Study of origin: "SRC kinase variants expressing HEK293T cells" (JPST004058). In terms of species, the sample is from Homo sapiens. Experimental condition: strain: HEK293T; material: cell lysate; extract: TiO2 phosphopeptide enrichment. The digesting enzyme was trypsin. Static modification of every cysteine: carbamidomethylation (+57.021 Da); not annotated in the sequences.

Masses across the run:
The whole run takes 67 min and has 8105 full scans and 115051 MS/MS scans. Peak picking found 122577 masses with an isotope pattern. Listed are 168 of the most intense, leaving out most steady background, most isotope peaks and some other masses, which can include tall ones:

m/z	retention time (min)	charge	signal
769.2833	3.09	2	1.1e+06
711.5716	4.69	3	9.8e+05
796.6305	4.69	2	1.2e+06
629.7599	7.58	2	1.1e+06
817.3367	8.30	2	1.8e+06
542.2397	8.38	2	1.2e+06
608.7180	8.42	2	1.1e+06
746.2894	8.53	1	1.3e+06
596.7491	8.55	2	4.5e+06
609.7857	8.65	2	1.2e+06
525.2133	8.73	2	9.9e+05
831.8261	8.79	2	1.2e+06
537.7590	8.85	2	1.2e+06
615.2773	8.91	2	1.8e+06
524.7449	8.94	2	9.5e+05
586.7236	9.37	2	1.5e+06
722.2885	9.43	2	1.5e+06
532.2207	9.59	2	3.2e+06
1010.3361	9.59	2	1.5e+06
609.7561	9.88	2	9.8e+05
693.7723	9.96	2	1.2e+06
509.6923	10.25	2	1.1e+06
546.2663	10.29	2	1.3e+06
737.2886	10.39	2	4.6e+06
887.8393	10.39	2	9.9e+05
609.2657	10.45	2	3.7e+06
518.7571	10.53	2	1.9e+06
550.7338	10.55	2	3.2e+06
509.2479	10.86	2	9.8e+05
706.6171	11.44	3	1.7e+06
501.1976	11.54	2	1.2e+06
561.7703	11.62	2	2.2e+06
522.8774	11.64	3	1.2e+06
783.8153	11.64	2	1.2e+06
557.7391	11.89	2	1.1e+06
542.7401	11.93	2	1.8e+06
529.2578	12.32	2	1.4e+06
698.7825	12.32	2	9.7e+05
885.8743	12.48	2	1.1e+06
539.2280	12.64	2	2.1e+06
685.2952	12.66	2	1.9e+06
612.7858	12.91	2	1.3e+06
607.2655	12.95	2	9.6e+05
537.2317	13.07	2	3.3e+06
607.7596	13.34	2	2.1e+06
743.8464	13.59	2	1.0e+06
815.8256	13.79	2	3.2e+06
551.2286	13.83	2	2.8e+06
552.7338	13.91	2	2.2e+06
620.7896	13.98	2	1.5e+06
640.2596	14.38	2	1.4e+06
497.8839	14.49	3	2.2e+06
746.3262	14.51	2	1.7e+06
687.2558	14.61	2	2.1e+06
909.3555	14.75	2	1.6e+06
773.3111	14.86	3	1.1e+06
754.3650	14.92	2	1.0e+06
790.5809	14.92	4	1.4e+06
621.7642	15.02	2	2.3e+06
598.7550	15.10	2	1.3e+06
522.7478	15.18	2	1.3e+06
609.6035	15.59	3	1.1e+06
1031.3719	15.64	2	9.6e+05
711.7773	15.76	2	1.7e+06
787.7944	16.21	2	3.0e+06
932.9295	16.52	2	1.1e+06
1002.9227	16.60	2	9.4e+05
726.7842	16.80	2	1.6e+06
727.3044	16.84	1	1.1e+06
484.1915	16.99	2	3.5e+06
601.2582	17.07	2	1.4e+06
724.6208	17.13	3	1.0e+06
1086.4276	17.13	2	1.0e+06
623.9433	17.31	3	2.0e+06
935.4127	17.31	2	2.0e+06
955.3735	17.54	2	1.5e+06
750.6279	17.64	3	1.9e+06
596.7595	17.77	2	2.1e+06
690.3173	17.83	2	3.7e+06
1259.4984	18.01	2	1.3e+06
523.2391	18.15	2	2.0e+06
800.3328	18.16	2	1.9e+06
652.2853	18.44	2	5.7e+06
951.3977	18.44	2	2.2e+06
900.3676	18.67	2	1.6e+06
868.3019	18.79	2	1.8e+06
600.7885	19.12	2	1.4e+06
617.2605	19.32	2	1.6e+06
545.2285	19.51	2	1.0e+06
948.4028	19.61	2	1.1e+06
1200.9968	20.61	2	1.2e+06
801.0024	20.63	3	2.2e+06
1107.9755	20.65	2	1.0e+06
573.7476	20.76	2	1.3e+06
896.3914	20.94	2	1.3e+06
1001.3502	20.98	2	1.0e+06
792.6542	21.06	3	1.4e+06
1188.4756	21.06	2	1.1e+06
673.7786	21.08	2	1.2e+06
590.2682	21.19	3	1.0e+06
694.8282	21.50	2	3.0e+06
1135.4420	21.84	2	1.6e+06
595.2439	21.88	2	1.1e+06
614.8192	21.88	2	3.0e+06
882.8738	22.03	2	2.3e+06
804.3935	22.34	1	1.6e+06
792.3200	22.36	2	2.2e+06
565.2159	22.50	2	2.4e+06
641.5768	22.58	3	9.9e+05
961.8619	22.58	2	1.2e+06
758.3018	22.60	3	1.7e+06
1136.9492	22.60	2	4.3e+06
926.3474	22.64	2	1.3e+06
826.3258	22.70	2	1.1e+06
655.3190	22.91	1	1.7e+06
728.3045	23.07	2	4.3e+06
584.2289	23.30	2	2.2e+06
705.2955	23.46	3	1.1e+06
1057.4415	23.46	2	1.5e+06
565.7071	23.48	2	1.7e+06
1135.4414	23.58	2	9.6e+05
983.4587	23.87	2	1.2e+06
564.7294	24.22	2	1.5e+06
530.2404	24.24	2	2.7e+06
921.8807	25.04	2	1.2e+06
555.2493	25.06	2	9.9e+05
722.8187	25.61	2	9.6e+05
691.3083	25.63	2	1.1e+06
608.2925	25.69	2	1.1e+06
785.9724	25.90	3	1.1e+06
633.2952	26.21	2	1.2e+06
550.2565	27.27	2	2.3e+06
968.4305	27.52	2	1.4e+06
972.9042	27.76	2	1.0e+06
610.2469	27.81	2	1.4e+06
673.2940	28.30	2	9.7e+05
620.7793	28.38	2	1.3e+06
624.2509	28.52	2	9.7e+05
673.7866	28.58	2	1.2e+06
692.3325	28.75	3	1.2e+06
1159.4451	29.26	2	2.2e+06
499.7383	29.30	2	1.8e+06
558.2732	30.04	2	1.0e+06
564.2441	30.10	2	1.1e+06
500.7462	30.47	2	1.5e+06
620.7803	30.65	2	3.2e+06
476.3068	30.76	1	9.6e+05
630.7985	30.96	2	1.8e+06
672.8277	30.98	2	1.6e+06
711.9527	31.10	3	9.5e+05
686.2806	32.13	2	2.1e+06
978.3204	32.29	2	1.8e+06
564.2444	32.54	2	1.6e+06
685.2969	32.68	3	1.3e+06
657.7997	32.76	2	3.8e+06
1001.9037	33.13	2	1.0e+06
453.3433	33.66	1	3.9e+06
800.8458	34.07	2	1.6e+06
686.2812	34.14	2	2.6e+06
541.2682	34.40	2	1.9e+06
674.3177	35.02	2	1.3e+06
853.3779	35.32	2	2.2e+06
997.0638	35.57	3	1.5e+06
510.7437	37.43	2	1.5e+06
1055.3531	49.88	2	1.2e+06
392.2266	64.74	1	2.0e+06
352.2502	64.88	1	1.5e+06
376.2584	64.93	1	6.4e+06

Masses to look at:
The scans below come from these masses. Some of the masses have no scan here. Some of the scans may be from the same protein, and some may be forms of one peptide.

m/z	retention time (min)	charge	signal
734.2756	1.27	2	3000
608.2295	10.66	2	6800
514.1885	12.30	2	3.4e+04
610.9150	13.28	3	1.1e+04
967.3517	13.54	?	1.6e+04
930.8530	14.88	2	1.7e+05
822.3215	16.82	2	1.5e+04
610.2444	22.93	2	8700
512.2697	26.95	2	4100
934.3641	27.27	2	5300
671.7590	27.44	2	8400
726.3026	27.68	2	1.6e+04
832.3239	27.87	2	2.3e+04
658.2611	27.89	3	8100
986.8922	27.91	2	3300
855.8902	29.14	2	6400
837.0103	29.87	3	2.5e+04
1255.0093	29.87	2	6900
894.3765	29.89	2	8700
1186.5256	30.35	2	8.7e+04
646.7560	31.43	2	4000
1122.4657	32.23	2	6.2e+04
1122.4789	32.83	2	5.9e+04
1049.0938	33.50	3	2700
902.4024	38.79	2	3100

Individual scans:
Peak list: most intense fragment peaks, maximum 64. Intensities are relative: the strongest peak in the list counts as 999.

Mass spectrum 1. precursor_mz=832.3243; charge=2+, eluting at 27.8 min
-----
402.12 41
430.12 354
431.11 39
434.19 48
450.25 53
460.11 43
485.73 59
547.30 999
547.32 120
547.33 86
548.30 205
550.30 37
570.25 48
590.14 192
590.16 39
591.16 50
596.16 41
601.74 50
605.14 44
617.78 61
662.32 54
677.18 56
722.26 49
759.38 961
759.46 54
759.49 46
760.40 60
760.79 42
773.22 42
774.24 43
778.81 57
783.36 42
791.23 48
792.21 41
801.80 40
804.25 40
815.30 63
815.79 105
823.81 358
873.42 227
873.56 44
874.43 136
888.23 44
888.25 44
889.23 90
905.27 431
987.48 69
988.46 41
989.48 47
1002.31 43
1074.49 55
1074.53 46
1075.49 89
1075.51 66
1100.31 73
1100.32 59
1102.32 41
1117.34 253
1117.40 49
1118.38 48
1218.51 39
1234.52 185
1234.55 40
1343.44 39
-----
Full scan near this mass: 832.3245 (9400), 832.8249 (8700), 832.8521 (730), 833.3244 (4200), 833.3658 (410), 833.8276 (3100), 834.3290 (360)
Sequences that fit:
1. WY(ph)CSNNPDPQFR (firm, 98%)
Source protein: MORC family CW-type zinc finger protein 3 (MORC3, Q14149)
Matched peaks: 402.12 a2 | 430.12 b2 | 450.25 y3 | 485.73 y8-NH3^2+ | 547.30 y4 | 590.14 b3 | 617.78 y10^2+ | 662.32 y5 | 677.18 b4 | 759.38 y6 | 773.22 b5-H2O | 791.23 b5 | 823.81 precursor-NH3^2+ | 873.42 y7 | 888.25 b6-NH3 | 905.27 b6 | 987.48 y8 | 1002.31 b7 | 1074.49 y9 | 1100.31 b8-NH3 | 1117.34 b8 | 1234.52 y10

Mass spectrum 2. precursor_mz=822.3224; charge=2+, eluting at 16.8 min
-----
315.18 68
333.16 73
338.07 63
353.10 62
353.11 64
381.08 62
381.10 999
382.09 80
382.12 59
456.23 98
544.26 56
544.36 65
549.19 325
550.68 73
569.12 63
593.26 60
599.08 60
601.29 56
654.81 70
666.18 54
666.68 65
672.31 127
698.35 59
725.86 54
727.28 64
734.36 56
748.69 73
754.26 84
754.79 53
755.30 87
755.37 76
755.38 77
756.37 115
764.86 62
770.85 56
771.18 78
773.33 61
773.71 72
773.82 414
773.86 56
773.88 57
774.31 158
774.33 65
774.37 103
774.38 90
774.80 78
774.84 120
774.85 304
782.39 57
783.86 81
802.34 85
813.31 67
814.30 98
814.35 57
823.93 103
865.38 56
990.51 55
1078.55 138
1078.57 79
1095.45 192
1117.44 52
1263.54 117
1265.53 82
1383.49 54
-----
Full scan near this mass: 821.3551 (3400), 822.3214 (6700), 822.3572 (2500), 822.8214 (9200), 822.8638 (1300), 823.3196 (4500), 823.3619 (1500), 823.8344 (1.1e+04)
Sequences that fit:
1. HY(ph)PAPY(ph)GPGPGQDK (good, 90%)
Source protein: Homeobox protein Hox-B6 (HOXB6, P17509)
Matched peaks: 353.10 a2 | 381.10 b2 | 549.19 b4 | 550.68 b9^2+ | 601.29 y6 | 698.35 y7 | 755.37 y8 | 773.33 precursor-H3PO4^2+ | 813.31 precursor-H2O^2+ | 1095.45 y10 | 1263.54 y12

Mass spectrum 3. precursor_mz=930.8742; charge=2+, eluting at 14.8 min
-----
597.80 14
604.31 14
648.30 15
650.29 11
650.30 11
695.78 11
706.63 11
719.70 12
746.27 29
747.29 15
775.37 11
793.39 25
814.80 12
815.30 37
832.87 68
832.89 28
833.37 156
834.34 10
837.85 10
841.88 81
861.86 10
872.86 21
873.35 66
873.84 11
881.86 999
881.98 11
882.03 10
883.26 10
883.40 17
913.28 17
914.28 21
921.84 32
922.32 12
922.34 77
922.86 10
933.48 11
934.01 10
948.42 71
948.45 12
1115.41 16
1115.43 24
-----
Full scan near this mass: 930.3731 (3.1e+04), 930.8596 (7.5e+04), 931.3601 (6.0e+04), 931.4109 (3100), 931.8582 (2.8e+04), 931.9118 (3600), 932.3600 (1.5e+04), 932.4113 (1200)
Sequences that fit: not identified

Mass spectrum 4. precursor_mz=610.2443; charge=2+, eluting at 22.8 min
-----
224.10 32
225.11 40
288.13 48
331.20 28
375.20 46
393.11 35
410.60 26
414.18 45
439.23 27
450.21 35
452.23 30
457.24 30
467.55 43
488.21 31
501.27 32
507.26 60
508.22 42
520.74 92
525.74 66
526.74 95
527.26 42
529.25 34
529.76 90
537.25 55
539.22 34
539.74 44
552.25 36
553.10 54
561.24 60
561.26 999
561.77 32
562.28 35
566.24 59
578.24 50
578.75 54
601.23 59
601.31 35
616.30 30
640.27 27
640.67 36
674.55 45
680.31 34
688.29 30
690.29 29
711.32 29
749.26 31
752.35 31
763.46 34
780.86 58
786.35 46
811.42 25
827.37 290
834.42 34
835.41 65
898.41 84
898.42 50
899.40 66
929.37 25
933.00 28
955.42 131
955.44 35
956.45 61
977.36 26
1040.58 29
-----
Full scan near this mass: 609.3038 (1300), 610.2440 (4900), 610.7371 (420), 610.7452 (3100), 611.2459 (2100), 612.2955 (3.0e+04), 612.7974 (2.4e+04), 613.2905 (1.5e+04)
Sequences that fit:
1. S(ph)PGAFDM(ox)SGVR (firm, 99%)
Source protein: Epsin-1 (EPN1, Q9Y6I3)
Matched peaks: 224.10 b3-H3PO4 | 331.20 y3 | 393.11 b4 | 414.18 y7^2+ | 488.21 internal-PGAFD | 526.74 y10^2+ | 561.26 precursor-H3PO4^2+ | 578.24 precursor-CH4SO^2+ | 601.23 precursor-H2O^2+ | 616.30 y6-CH4SO | 680.31 y6 | 827.37 y7 | 898.41 y8 | 955.42 y9

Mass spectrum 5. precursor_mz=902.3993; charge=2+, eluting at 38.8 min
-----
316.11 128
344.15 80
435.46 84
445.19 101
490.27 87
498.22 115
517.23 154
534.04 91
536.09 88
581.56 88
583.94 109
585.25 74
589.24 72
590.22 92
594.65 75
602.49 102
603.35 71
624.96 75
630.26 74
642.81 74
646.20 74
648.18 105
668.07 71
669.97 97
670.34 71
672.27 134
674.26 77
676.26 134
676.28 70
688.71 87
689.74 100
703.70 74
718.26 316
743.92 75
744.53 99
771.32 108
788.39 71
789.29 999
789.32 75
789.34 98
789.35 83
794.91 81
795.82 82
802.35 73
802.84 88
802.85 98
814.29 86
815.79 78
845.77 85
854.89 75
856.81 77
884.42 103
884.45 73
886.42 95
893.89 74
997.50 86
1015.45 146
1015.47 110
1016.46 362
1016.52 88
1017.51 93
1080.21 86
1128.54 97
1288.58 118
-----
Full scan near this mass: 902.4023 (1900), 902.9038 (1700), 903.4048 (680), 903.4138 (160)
Sequences that fit:
1. TVDEACLLLAEY(ph)NGR (firm, 99%)
Source protein: Regulation of nuclear pre-mRNA domain-containing protein 1B (RPRD1B, Q9NQG5)
Matched peaks: 316.11 internal-DEA | 344.15 internal-VDE | 445.19 b4 | 498.22 b5-H2O | 676.26 b6 | 718.26 y5 | 771.32 b7-H2O | 789.29 y6 | 789.34 b7 | 802.35 y13^2+ | 802.85 y13^2+ 13C | 884.42 b8-H2O | 893.89 precursor-NH3^2+ | 997.50 b9-H2O | 1015.45 y8 | 1128.54 y9 | 1288.58 y10

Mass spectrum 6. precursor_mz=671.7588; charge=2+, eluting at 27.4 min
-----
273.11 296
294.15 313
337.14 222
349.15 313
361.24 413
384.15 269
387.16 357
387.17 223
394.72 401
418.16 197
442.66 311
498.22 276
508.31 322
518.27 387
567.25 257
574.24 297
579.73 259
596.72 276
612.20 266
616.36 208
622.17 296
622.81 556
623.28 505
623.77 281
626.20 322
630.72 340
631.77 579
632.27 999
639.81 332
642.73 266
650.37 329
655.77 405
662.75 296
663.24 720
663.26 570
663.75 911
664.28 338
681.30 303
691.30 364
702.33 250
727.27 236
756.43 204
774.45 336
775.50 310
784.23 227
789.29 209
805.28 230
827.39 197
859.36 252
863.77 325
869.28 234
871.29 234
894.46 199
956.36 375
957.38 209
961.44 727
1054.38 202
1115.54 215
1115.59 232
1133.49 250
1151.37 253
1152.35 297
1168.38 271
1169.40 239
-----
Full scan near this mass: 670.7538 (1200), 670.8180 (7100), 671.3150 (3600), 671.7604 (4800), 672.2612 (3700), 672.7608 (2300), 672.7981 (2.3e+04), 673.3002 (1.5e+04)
Sequences that fit:
1. RDDFFY(ph)EDR (good, 90%)
Source protein: RNA-binding protein 7 (RBM7, Q9Y580)
Matched peaks: 387.16 b3 | 662.75 precursor-H2O^2+ | 663.24 precursor-NH3^2+ | 664.28 b5-NH3 | 681.30 b5 | 956.36 y6 | 1151.37 b8-NH3 | 1168.38 b8 | 1169.40 y8-NH3

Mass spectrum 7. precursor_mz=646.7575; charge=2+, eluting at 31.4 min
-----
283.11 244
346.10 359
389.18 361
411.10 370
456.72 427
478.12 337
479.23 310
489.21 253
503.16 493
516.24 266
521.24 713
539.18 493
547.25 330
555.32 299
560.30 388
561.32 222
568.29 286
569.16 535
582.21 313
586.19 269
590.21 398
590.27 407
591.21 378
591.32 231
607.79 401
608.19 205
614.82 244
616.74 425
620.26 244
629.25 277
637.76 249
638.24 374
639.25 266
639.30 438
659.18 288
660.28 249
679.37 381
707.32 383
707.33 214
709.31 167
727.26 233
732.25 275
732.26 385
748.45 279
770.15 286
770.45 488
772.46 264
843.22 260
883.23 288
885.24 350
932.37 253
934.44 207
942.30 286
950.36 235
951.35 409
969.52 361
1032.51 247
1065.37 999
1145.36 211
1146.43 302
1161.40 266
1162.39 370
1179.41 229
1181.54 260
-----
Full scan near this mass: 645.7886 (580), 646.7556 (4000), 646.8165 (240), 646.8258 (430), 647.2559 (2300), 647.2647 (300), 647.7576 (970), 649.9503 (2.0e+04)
Sequences that fit:
1. LNDY(ph)WNEMK (firm, 99%)
Source protein: MORC family CW-type zinc finger protein 3 (MORC3, Q14149)
Matched peaks: 389.18 y3-H2O | 521.24 y4 | 569.16 b4-NH3 | 586.19 b4 | 590.21 y8^2+ | 637.76 precursor-H2O^2+ | 638.24 precursor-NH3^2+ | 659.18 internal-NDY(ph)W | 707.32 y5 | 950.36 y6 | 1065.37 y7 | 1161.40 y8-H2O | 1162.39 y8-NH3 | 1179.41 y8

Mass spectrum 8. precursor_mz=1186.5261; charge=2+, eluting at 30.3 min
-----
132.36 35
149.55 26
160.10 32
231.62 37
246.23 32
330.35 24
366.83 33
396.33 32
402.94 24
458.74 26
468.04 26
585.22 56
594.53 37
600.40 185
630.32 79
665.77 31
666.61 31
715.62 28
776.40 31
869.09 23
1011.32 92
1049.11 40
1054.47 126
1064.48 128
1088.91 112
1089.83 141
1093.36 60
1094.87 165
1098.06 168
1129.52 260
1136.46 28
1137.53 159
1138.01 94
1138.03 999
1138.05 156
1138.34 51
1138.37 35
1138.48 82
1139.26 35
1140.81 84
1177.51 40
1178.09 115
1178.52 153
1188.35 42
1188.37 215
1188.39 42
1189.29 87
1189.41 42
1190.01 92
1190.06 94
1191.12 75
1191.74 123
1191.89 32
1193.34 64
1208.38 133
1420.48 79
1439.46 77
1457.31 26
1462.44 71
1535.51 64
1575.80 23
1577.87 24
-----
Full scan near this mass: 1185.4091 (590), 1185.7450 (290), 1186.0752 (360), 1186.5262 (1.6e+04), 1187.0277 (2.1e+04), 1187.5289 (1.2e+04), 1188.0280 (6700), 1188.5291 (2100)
Sequences that fit:
1. KRESES(ph)ES(ph)DETPPAAPQLIK (tentative, 60%)
2. KRESESES(ph)DET(ph)PPAAPQLIK (speculative, 10%)
3. KRESES(ph)ESDET(ph)PPAAPQLIK (speculative, 5%)
4. KRES(ph)ES(ph)ESDETPPAAPQLIK (speculative, 5%)
Too few site-determining ions to place the modification firmly.
Source protein: H/ACA ribonucleoprotein complex subunit DKC1 (DKC1, O60832)
Matched peaks for the leading candidate: 630.32 b5 | 1064.48 b19-H3PO4^2+ | 1093.36 b8 | 1137.53 precursor-H3PO4^2+ | 1177.51 precursor-H2O^2+ | 1208.38 b9 | 1420.48 b11-H2O | 1535.51 b12

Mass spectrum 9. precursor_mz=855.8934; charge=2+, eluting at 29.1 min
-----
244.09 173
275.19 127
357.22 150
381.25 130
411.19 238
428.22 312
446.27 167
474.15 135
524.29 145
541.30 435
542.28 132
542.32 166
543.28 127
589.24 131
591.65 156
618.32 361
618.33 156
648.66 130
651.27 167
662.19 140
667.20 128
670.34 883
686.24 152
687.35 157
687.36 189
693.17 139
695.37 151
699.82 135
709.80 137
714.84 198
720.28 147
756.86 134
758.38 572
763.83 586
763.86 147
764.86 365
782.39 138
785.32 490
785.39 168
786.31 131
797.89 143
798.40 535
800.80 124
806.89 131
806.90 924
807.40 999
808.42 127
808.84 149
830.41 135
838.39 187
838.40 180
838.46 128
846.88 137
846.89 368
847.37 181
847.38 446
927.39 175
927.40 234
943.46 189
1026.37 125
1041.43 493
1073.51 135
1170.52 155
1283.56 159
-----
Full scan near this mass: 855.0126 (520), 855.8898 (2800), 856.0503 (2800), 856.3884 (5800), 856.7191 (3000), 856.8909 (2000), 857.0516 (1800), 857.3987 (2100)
Sequences that fit:
1. ALQDLENAAS(ph)GDATVR (firm, 99%)
Source protein: Regulation of nuclear pre-mRNA domain-containing protein 1B (RPRD1B, Q9NQG5)
Matched peaks: 357.22 y3-H2O | 411.19 b4-NH3 | 428.22 b4 | 446.27 y4 | 541.30 b5 | 543.28 y5-H2O | 618.32 y6 | 670.34 b6 | 687.35 y7-H3PO4 | 714.84 y14-H3PO4^2+ | 758.38 y8-H3PO4 | 763.83 y14^2+ | 785.32 y7 | 806.90 precursor-H3PO4^2+ | 807.40 precursor-H3PO4^2+ 13C | 838.39 b8-NH3 | 846.88 precursor-H2O^2+ | 847.38 precursor-NH3^2+ | 927.40 y9 | 943.46 y10-H3PO4 | 1041.43 y10 | 1283.56 y12

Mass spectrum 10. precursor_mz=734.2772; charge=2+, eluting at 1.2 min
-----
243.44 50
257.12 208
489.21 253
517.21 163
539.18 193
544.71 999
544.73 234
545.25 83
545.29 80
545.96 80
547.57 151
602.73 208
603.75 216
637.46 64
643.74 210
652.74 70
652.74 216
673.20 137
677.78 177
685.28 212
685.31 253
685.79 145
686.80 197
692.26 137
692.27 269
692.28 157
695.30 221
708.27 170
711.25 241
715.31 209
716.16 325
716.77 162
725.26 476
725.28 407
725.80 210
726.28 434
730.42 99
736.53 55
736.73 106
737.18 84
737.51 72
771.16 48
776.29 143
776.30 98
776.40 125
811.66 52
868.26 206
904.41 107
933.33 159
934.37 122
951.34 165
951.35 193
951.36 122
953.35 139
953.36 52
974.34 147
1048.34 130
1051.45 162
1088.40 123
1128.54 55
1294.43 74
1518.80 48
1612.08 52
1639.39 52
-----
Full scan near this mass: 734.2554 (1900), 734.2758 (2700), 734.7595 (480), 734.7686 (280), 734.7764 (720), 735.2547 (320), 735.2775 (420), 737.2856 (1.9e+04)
Sequences that fit:
1. YTDHGSDHHY(ph)R (good, 90%)
Source protein: RNA-binding protein 7 (RBM7, Q9Y580)
Matched peaks: 489.21 a4 | 517.21 b4 | 544.71 y8^2+ | 643.74 y10-H2O^2+ | 652.74 y10^2+ | 685.28 precursor-H3PO4^2+ | 692.27 y4 | 725.28 precursor-H2O^2+ | 776.29 b7 | 933.33 y7-H2O | 951.35 y7

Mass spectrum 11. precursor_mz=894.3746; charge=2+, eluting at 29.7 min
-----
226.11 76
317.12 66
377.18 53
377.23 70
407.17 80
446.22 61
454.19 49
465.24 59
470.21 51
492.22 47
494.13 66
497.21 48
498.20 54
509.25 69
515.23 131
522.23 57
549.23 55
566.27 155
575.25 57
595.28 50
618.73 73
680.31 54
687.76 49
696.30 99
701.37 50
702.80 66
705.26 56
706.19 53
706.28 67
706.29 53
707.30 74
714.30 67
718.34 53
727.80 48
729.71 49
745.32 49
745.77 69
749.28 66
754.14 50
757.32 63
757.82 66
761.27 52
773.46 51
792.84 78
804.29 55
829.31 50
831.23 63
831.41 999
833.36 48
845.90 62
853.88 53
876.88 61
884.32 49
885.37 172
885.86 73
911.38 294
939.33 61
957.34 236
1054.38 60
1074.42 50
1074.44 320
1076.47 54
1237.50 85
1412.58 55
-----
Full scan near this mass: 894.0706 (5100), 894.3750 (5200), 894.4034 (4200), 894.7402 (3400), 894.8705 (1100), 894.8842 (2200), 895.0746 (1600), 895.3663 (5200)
Sequences that fit:
1. GFATSSYY(ph)PPAGGGYGR (good, 90%)
Source protein: Homeobox protein Hox-B6 (HOXB6, P17509)
Matched peaks: 377.18 b4 | 492.22 y5-NH3 | 494.13 internal-SYY(ph) | 509.25 y5 | 566.27 y6 | 696.30 b7-H2O | 706.29 y13^2+ | 714.30 b7 | 831.41 y9 | 885.37 precursor-H2O^2+ | 885.86 precursor-NH3^2+ | 939.33 b8-H2O | 957.34 b8 | 1054.38 b9 | 1074.44 y10 | 1237.50 y11

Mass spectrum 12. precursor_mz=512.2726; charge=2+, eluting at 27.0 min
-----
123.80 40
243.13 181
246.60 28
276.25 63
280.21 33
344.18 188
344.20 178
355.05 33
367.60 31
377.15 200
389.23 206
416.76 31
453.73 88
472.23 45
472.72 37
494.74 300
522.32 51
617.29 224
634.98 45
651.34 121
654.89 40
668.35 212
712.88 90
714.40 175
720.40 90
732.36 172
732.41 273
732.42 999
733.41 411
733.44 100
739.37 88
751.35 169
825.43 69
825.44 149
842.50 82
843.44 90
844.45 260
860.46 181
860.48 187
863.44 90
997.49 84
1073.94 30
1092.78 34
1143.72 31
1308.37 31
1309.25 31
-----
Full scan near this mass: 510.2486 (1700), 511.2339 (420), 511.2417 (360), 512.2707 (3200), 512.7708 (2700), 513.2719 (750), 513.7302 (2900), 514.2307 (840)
Sequences that fit:
1. YQTLELEK (tentative, 45%)
Source protein: Homeobox protein Hox-B6 (HOXB6, P17509) (or a close relative), if the peptide is right
Matched peaks: 389.23 y3 | 617.29 b5-H2O | 714.40 y6-H2O | 732.41 y6 | 843.44 y7-NH3 | 860.48 y7

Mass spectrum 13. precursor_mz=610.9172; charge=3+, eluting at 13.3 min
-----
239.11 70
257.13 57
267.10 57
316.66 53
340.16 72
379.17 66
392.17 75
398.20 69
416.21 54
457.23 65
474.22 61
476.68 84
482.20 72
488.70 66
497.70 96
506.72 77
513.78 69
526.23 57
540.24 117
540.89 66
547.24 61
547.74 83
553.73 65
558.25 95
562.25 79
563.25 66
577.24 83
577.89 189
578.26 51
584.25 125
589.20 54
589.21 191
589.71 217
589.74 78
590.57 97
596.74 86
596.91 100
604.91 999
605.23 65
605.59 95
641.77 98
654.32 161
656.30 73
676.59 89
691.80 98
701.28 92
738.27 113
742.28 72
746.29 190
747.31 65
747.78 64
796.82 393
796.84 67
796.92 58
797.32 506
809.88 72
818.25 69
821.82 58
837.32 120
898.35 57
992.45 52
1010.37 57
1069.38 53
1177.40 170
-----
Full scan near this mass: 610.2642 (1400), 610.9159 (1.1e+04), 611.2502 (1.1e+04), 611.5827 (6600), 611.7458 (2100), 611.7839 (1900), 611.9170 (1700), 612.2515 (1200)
Sequences that fit:
1. THTGEKPY(ph)VCGECGR (good, 95%)
Source protein: Zinc finger protein 589 (ZNF589, Q86UQ0)
Matched peaks: 239.11 b2 | 340.16 b3 | 379.17 b4-H2O | 392.17 y3 | 416.21 internal-TGEK | 488.70 b8-H2O^2+ | 497.70 b8^2+ | 526.23 b5 | 547.24 b9^2+ | 547.74 b9^2+ 13C | 577.24 y14^3+ | 578.26 precursor-H3PO4^3+ | 589.21 y9^2+ | 604.91 precursor-H2O^3+ | 605.23 precursor-NH3^3+ | 654.32 b6 | 738.27 y6 | 746.29 y12^2+ | 796.82 y13^2+ | 797.32 y13^2+ 13C | 837.32 y7 | 1177.40 y9

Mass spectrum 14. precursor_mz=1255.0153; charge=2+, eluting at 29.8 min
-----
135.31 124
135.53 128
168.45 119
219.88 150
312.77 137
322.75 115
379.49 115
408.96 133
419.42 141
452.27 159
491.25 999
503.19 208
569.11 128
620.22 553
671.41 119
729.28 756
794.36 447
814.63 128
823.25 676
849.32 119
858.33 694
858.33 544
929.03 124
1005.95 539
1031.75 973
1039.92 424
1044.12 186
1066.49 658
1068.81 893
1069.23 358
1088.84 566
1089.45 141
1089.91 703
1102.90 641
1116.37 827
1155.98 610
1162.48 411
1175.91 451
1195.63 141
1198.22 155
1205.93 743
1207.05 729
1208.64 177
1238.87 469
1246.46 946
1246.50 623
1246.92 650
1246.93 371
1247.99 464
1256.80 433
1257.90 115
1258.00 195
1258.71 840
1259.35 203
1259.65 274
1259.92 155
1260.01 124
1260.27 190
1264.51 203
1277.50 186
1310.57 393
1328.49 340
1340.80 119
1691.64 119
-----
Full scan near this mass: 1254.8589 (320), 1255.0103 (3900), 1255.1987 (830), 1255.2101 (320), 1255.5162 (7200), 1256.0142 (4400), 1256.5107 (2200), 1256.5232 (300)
Sequences that fit:
1. NCEVPEEPEDEDLVHPTY(ph)EK (good, 90%)
Source protein: MORC family CW-type zinc finger protein 3 (MORC3, Q14149)
Matched peaks: 503.19 b4 | 620.22 y4 | 729.28 b6 | 858.33 b7 | 1066.49 y8 | 1246.50 precursor-NH3^2+ | 1310.57 y10 | 1328.49 b11

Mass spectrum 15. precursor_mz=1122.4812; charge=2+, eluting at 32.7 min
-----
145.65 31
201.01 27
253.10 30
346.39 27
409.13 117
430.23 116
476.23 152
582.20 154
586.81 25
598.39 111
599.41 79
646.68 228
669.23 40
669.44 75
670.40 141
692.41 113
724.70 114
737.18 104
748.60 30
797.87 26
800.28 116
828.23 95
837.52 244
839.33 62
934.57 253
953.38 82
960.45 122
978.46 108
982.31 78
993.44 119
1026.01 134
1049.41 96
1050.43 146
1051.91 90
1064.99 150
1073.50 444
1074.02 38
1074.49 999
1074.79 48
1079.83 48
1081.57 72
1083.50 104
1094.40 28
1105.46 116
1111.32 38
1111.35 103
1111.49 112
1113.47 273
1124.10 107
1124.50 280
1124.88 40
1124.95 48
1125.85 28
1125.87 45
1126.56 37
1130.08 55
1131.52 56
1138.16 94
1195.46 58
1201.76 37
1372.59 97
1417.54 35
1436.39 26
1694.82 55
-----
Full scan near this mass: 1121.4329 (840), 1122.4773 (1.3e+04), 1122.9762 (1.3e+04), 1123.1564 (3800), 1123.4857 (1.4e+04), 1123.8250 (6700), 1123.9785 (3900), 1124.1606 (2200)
Sequences that fit:
1. RES(ph)ESES(ph)DETPPAAPQLIK (tentative, 60%)
2. RESES(ph)ES(ph)DETPPAAPQLIK (speculative, 25%)
3. RES(ph)ESESDET(ph)PPAAPQLIK (speculative, 5%)
4. RES(ph)ES(ph)ESDETPPAAPQLIK (speculative, 5%)
Too few site-determining ions to place the modification firmly.
Source protein: H/ACA ribonucleoprotein complex subunit DKC1 (DKC1, O60832)
Matched peaks for the leading candidate: 582.20 b4 | 598.39 y5 | 646.68 b10-H2O^2+ | 669.23 b5 | 669.44 y6 | 837.52 y8 | 934.57 y9 | 982.31 b8-H3PO4 | 1049.41 b18^2+ | 1073.50 precursor-H3PO4^2+ | 1111.35 b9-H3PO4 | 1113.47 precursor-H2O^2+

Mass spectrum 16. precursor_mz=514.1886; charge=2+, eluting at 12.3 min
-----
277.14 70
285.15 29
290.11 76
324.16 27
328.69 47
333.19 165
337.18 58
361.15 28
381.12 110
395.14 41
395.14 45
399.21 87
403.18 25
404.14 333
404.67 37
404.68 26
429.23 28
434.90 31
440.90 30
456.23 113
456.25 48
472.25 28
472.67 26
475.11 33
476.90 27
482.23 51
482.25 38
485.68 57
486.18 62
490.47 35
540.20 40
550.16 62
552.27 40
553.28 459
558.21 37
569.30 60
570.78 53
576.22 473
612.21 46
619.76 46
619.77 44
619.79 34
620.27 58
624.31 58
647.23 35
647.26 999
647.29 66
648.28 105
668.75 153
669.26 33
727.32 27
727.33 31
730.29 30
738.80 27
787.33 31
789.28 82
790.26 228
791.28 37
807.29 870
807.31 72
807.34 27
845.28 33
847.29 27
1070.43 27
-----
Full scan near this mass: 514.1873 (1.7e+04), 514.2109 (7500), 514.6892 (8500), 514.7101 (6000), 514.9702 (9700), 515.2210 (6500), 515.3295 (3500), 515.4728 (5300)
Sequences that fit:
1. GYCAY(ph)GTR (firm, 99%)
Source protein: E3 ubiquitin-protein ligase makorin-2 (MKRN2, Q9H000)
Matched peaks: 333.19 y3 | 381.12 b3 | 395.14 internal-YCA | 395.14 y6-H2O^2+ | 404.14 y6^2+ | 475.11 internal-CAY(ph) | 485.68 y7^2+ | 558.21 y4-H2O | 576.22 y4 | 647.26 y5 | 789.28 y6-H2O | 790.26 y6-NH3 | 807.29 y6

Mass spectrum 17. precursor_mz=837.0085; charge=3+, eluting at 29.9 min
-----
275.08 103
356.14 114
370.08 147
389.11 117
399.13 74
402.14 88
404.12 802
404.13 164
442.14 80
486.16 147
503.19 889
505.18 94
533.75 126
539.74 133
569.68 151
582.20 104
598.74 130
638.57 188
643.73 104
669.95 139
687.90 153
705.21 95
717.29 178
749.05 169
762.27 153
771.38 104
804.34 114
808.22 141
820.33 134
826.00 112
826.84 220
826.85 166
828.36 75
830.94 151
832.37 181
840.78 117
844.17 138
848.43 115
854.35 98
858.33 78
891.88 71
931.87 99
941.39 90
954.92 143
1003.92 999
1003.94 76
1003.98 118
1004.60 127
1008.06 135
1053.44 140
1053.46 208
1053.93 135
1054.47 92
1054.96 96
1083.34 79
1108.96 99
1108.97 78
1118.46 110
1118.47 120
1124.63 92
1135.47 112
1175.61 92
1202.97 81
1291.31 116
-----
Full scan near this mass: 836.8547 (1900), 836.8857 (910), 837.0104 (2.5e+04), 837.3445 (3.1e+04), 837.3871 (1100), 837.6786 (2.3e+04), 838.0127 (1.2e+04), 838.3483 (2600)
Sequences that fit:
1. NCEVPEEPEDEDLVHPTY(ph)EK (good, 85%)
2. NCEVPEEPEDEDLVHPT(ph)YEK (speculative, 5%)
Too few site-determining ions to place the modification firmly.
Source protein: MORC family CW-type zinc finger protein 3 (MORC3, Q14149)
Matched peaks for the leading candidate: 275.08 b2 | 404.12 b3 | 442.14 internal-PTY(ph) | 486.16 b4-NH3 | 503.19 b4 | 533.75 y8^2+ | 717.29 y5 | 804.34 precursor-H3PO4^3+ | 854.35 y6 | 858.33 b7 | 1003.92 y16^2+ | 1053.46 y17^2+ | 1108.97 y18-H2O^2+

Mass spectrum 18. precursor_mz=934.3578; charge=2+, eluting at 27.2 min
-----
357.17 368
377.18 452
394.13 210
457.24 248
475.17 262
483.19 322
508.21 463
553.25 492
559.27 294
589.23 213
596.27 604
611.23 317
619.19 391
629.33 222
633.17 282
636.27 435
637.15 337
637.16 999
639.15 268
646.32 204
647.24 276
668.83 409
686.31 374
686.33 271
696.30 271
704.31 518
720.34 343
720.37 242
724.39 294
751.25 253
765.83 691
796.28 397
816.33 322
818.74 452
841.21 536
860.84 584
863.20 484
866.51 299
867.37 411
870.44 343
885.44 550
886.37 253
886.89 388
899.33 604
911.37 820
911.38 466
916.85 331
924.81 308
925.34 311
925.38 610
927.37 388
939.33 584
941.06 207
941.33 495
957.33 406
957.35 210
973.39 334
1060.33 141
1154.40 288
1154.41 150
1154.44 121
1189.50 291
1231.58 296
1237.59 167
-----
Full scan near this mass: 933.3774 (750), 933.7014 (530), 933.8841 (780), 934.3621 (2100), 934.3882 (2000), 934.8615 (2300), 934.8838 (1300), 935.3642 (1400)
Compared with scan 11, this peptide measures about 79.97 Da heavier. Recurring here: that scan's b4 and b8. Shifted by that mass: scan 11's y9 to 911.37, y10 to 1154.41.
Sequences that fit:
1. GFATSSYY(ph)PPAGGGY(ph)GR (good, 90%)
Source protein: Homeobox protein Hox-B6 (HOXB6, P17509)
Matched peaks: 377.18 b4 | 475.17 y3 | 696.30 b7-H2O | 911.37 y9 | 925.34 precursor-H2O^2+ | 939.33 b8-H2O | 957.35 b8 | 1154.41 y10

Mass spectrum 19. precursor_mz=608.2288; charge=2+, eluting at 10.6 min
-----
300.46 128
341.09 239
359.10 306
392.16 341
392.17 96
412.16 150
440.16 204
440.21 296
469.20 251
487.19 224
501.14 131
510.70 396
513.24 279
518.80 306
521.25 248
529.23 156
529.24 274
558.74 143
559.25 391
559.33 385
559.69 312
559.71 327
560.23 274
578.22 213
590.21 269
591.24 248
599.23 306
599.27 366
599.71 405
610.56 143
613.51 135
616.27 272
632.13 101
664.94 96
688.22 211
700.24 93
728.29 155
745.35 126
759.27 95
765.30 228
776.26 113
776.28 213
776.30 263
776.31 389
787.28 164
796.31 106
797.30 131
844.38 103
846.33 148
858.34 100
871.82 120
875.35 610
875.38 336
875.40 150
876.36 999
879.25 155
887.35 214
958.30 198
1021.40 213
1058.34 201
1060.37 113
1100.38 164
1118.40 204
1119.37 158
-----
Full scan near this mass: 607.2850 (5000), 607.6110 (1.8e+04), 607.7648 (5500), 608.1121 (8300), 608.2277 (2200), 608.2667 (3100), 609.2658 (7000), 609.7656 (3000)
Sequences that fit:
1. PY(ph)VCSHCGR (firm, 99%)
Source protein: Zinc finger protein 589 (ZNF589, Q86UQ0)
Matched peaks: 341.09 b2 | 392.17 y3 | 412.16 a3 | 440.16 b3 | 529.23 y4 | 559.25 precursor-H3PO4^2+ | 559.69 y8^2+ | 599.23 precursor-H2O^2+ | 599.71 precursor-NH3^2+ | 616.27 y5 | 759.27 y6-NH3 | 776.30 y6 | 858.34 y7-NH3 | 875.35 y7 | 1100.38 y8-H2O | 1118.40 y8

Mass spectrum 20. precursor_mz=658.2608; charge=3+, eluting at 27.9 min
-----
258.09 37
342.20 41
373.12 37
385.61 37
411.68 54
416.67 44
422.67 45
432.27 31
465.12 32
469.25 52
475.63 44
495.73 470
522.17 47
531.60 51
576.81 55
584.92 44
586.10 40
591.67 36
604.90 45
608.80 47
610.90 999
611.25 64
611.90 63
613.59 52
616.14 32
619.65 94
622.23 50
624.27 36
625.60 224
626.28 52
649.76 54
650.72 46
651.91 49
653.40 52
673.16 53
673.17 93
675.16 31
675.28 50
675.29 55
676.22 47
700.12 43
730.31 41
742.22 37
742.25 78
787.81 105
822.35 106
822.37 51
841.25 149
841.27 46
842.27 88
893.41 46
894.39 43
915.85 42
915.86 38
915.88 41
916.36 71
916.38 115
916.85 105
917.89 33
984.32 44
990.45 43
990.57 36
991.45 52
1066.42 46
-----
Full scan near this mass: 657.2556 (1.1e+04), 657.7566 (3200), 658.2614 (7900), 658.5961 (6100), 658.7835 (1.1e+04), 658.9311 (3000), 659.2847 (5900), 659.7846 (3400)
Sequences that fit:
1. AAPCDY(ph)GPAPAFY(ph)REK (good, 90%)
Source protein: Homeobox protein Hox-B6 (HOXB6, P17509)
Matched peaks: 411.68 y5^2+ | 495.73 y7^2+ | 610.90 y14^3+ | 625.60 precursor-H3PO4^3+ | 675.28 y4 | 822.35 y5 | 915.85 y14^2+ | 990.45 y7 | 991.45 y7 13C

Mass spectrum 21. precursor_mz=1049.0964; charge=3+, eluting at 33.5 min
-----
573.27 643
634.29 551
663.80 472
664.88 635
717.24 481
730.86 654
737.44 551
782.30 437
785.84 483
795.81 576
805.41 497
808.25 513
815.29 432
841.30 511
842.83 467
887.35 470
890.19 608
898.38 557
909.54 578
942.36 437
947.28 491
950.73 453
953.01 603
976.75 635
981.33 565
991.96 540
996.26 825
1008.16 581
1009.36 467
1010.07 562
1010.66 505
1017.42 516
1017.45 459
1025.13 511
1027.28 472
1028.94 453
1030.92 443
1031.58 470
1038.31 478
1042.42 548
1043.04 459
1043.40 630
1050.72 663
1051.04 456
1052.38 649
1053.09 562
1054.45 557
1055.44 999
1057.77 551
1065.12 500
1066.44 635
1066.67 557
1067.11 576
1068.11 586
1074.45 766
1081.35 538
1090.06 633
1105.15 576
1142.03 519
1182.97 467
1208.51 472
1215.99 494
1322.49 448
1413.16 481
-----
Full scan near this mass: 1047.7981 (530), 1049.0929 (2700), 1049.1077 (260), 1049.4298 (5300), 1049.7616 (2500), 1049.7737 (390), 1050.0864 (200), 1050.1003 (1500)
Sequences that fit:
1. SGLDDVEASSSYSNEQQLCPY(ph)AAAGECR picked at isotope +1 (speculative, 20%)
2. S(ph)GLDDVEASSSYSNEQQLCPYAAAGECR picked at isotope +1 (speculative, 15%)
3. SGLDDVEASSSY(ph)SNEQQLCPYAAAGECR picked at isotope +1 (speculative, 5%)
Too few site-determining ions to place the modification firmly.
Source protein: E3 ubiquitin-protein ligase makorin-2 (MKRN2, Q9H000), if the peptide is right
Matched peaks for the leading candidate: none made

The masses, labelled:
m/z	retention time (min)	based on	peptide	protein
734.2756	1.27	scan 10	YTDHGSDHHY(ph)R	RBM7
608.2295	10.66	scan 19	PY(ph)VCSHCGR	ZNF589
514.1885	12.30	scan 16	GYCAY(ph)GTR	MKRN2
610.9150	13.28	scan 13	THTGEKPY(ph)VCGECGR	ZNF589
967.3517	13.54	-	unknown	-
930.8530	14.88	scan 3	unknown	-
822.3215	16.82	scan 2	HY(ph)PAPY(ph)GPGPGQDK	HOXB6
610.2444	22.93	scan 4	S(ph)PGAFDM(ox)SGVR	EPN1
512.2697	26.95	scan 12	YQTLELEK (only a guess)	HOXB6 (or a close relative), if the peptide is right
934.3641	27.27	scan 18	GFATSSYY(ph)PPAGGGY(ph)GR	HOXB6
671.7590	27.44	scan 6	RDDFFY(ph)EDR	RBM7
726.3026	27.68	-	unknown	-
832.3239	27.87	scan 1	WY(ph)CSNNPDPQFR	MORC3
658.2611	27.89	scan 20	AAPCDY(ph)GPAPAFY(ph)REK	HOXB6
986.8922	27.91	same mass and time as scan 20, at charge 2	AAPCDY(ph)GPAPAFY(ph)REK	HOXB6
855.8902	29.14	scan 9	ALQDLENAAS(ph)GDATVR	RPRD1B
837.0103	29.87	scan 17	NCEVPEEPEDEDLVHPTY(ph)EK (site uncertain)	MORC3
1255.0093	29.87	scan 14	NCEVPEEPEDEDLVHPTY(ph)EK	MORC3
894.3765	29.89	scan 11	GFATSSYY(ph)PPAGGGYGR	HOXB6
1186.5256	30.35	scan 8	KRESES(ph)ES(ph)DETPPAAPQLIK (site uncertain)	DKC1
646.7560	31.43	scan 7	LNDY(ph)WNEMK	MORC3
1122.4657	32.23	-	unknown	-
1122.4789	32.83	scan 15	RES(ph)ESES(ph)DETPPAAPQLIK (site uncertain)	DKC1
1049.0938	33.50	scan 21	SGLDDVEASSSYSNEQQLCPY(ph)AAAGECR picked at isotope +1 (only a guess)	MKRN2, if the peptide is right
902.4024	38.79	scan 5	TVDEACLLLAEY(ph)NGR	RPRD1B

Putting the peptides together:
- Scans 1, 7, 14 and 17: 3 peptides of MORC family CW-type zinc finger protein 3 (MORC3, Q14149). These scans cover residues 378-386 and 433-464 of its 939 residues.
- Scans 2, 11, 18 and 20: 3 peptides of Homeobox protein Hox-B6 (HOXB6, P17509). These scans cover residues 38-84 of its 224 residues. Scan 12 may belong here too.
- Scans 5 and 9: 2 peptides of Regulation of nuclear pre-mRNA domain-containing protein 1B (RPRD1B, Q9NQG5). These scans cover residues 183-198 and 229-243 of its 326 residues.
- Scans 6 and 10: 2 peptides of RNA-binding protein 7 (RBM7, Q9Y580). These scans cover residues 219-229 and 232-240 of its 266 residues.
- Scans 8 and 15: 2 peptides of H/ACA ribonucleoprotein complex subunit DKC1 (DKC1, O60832). These scans cover residues 448-467 of its 514 residues.
- Scans 13 and 19: 2 peptides of Zinc finger protein 589 (ZNF589, Q86UQ0). These scans cover residues 269-283 and 303-311 of its 364 residues.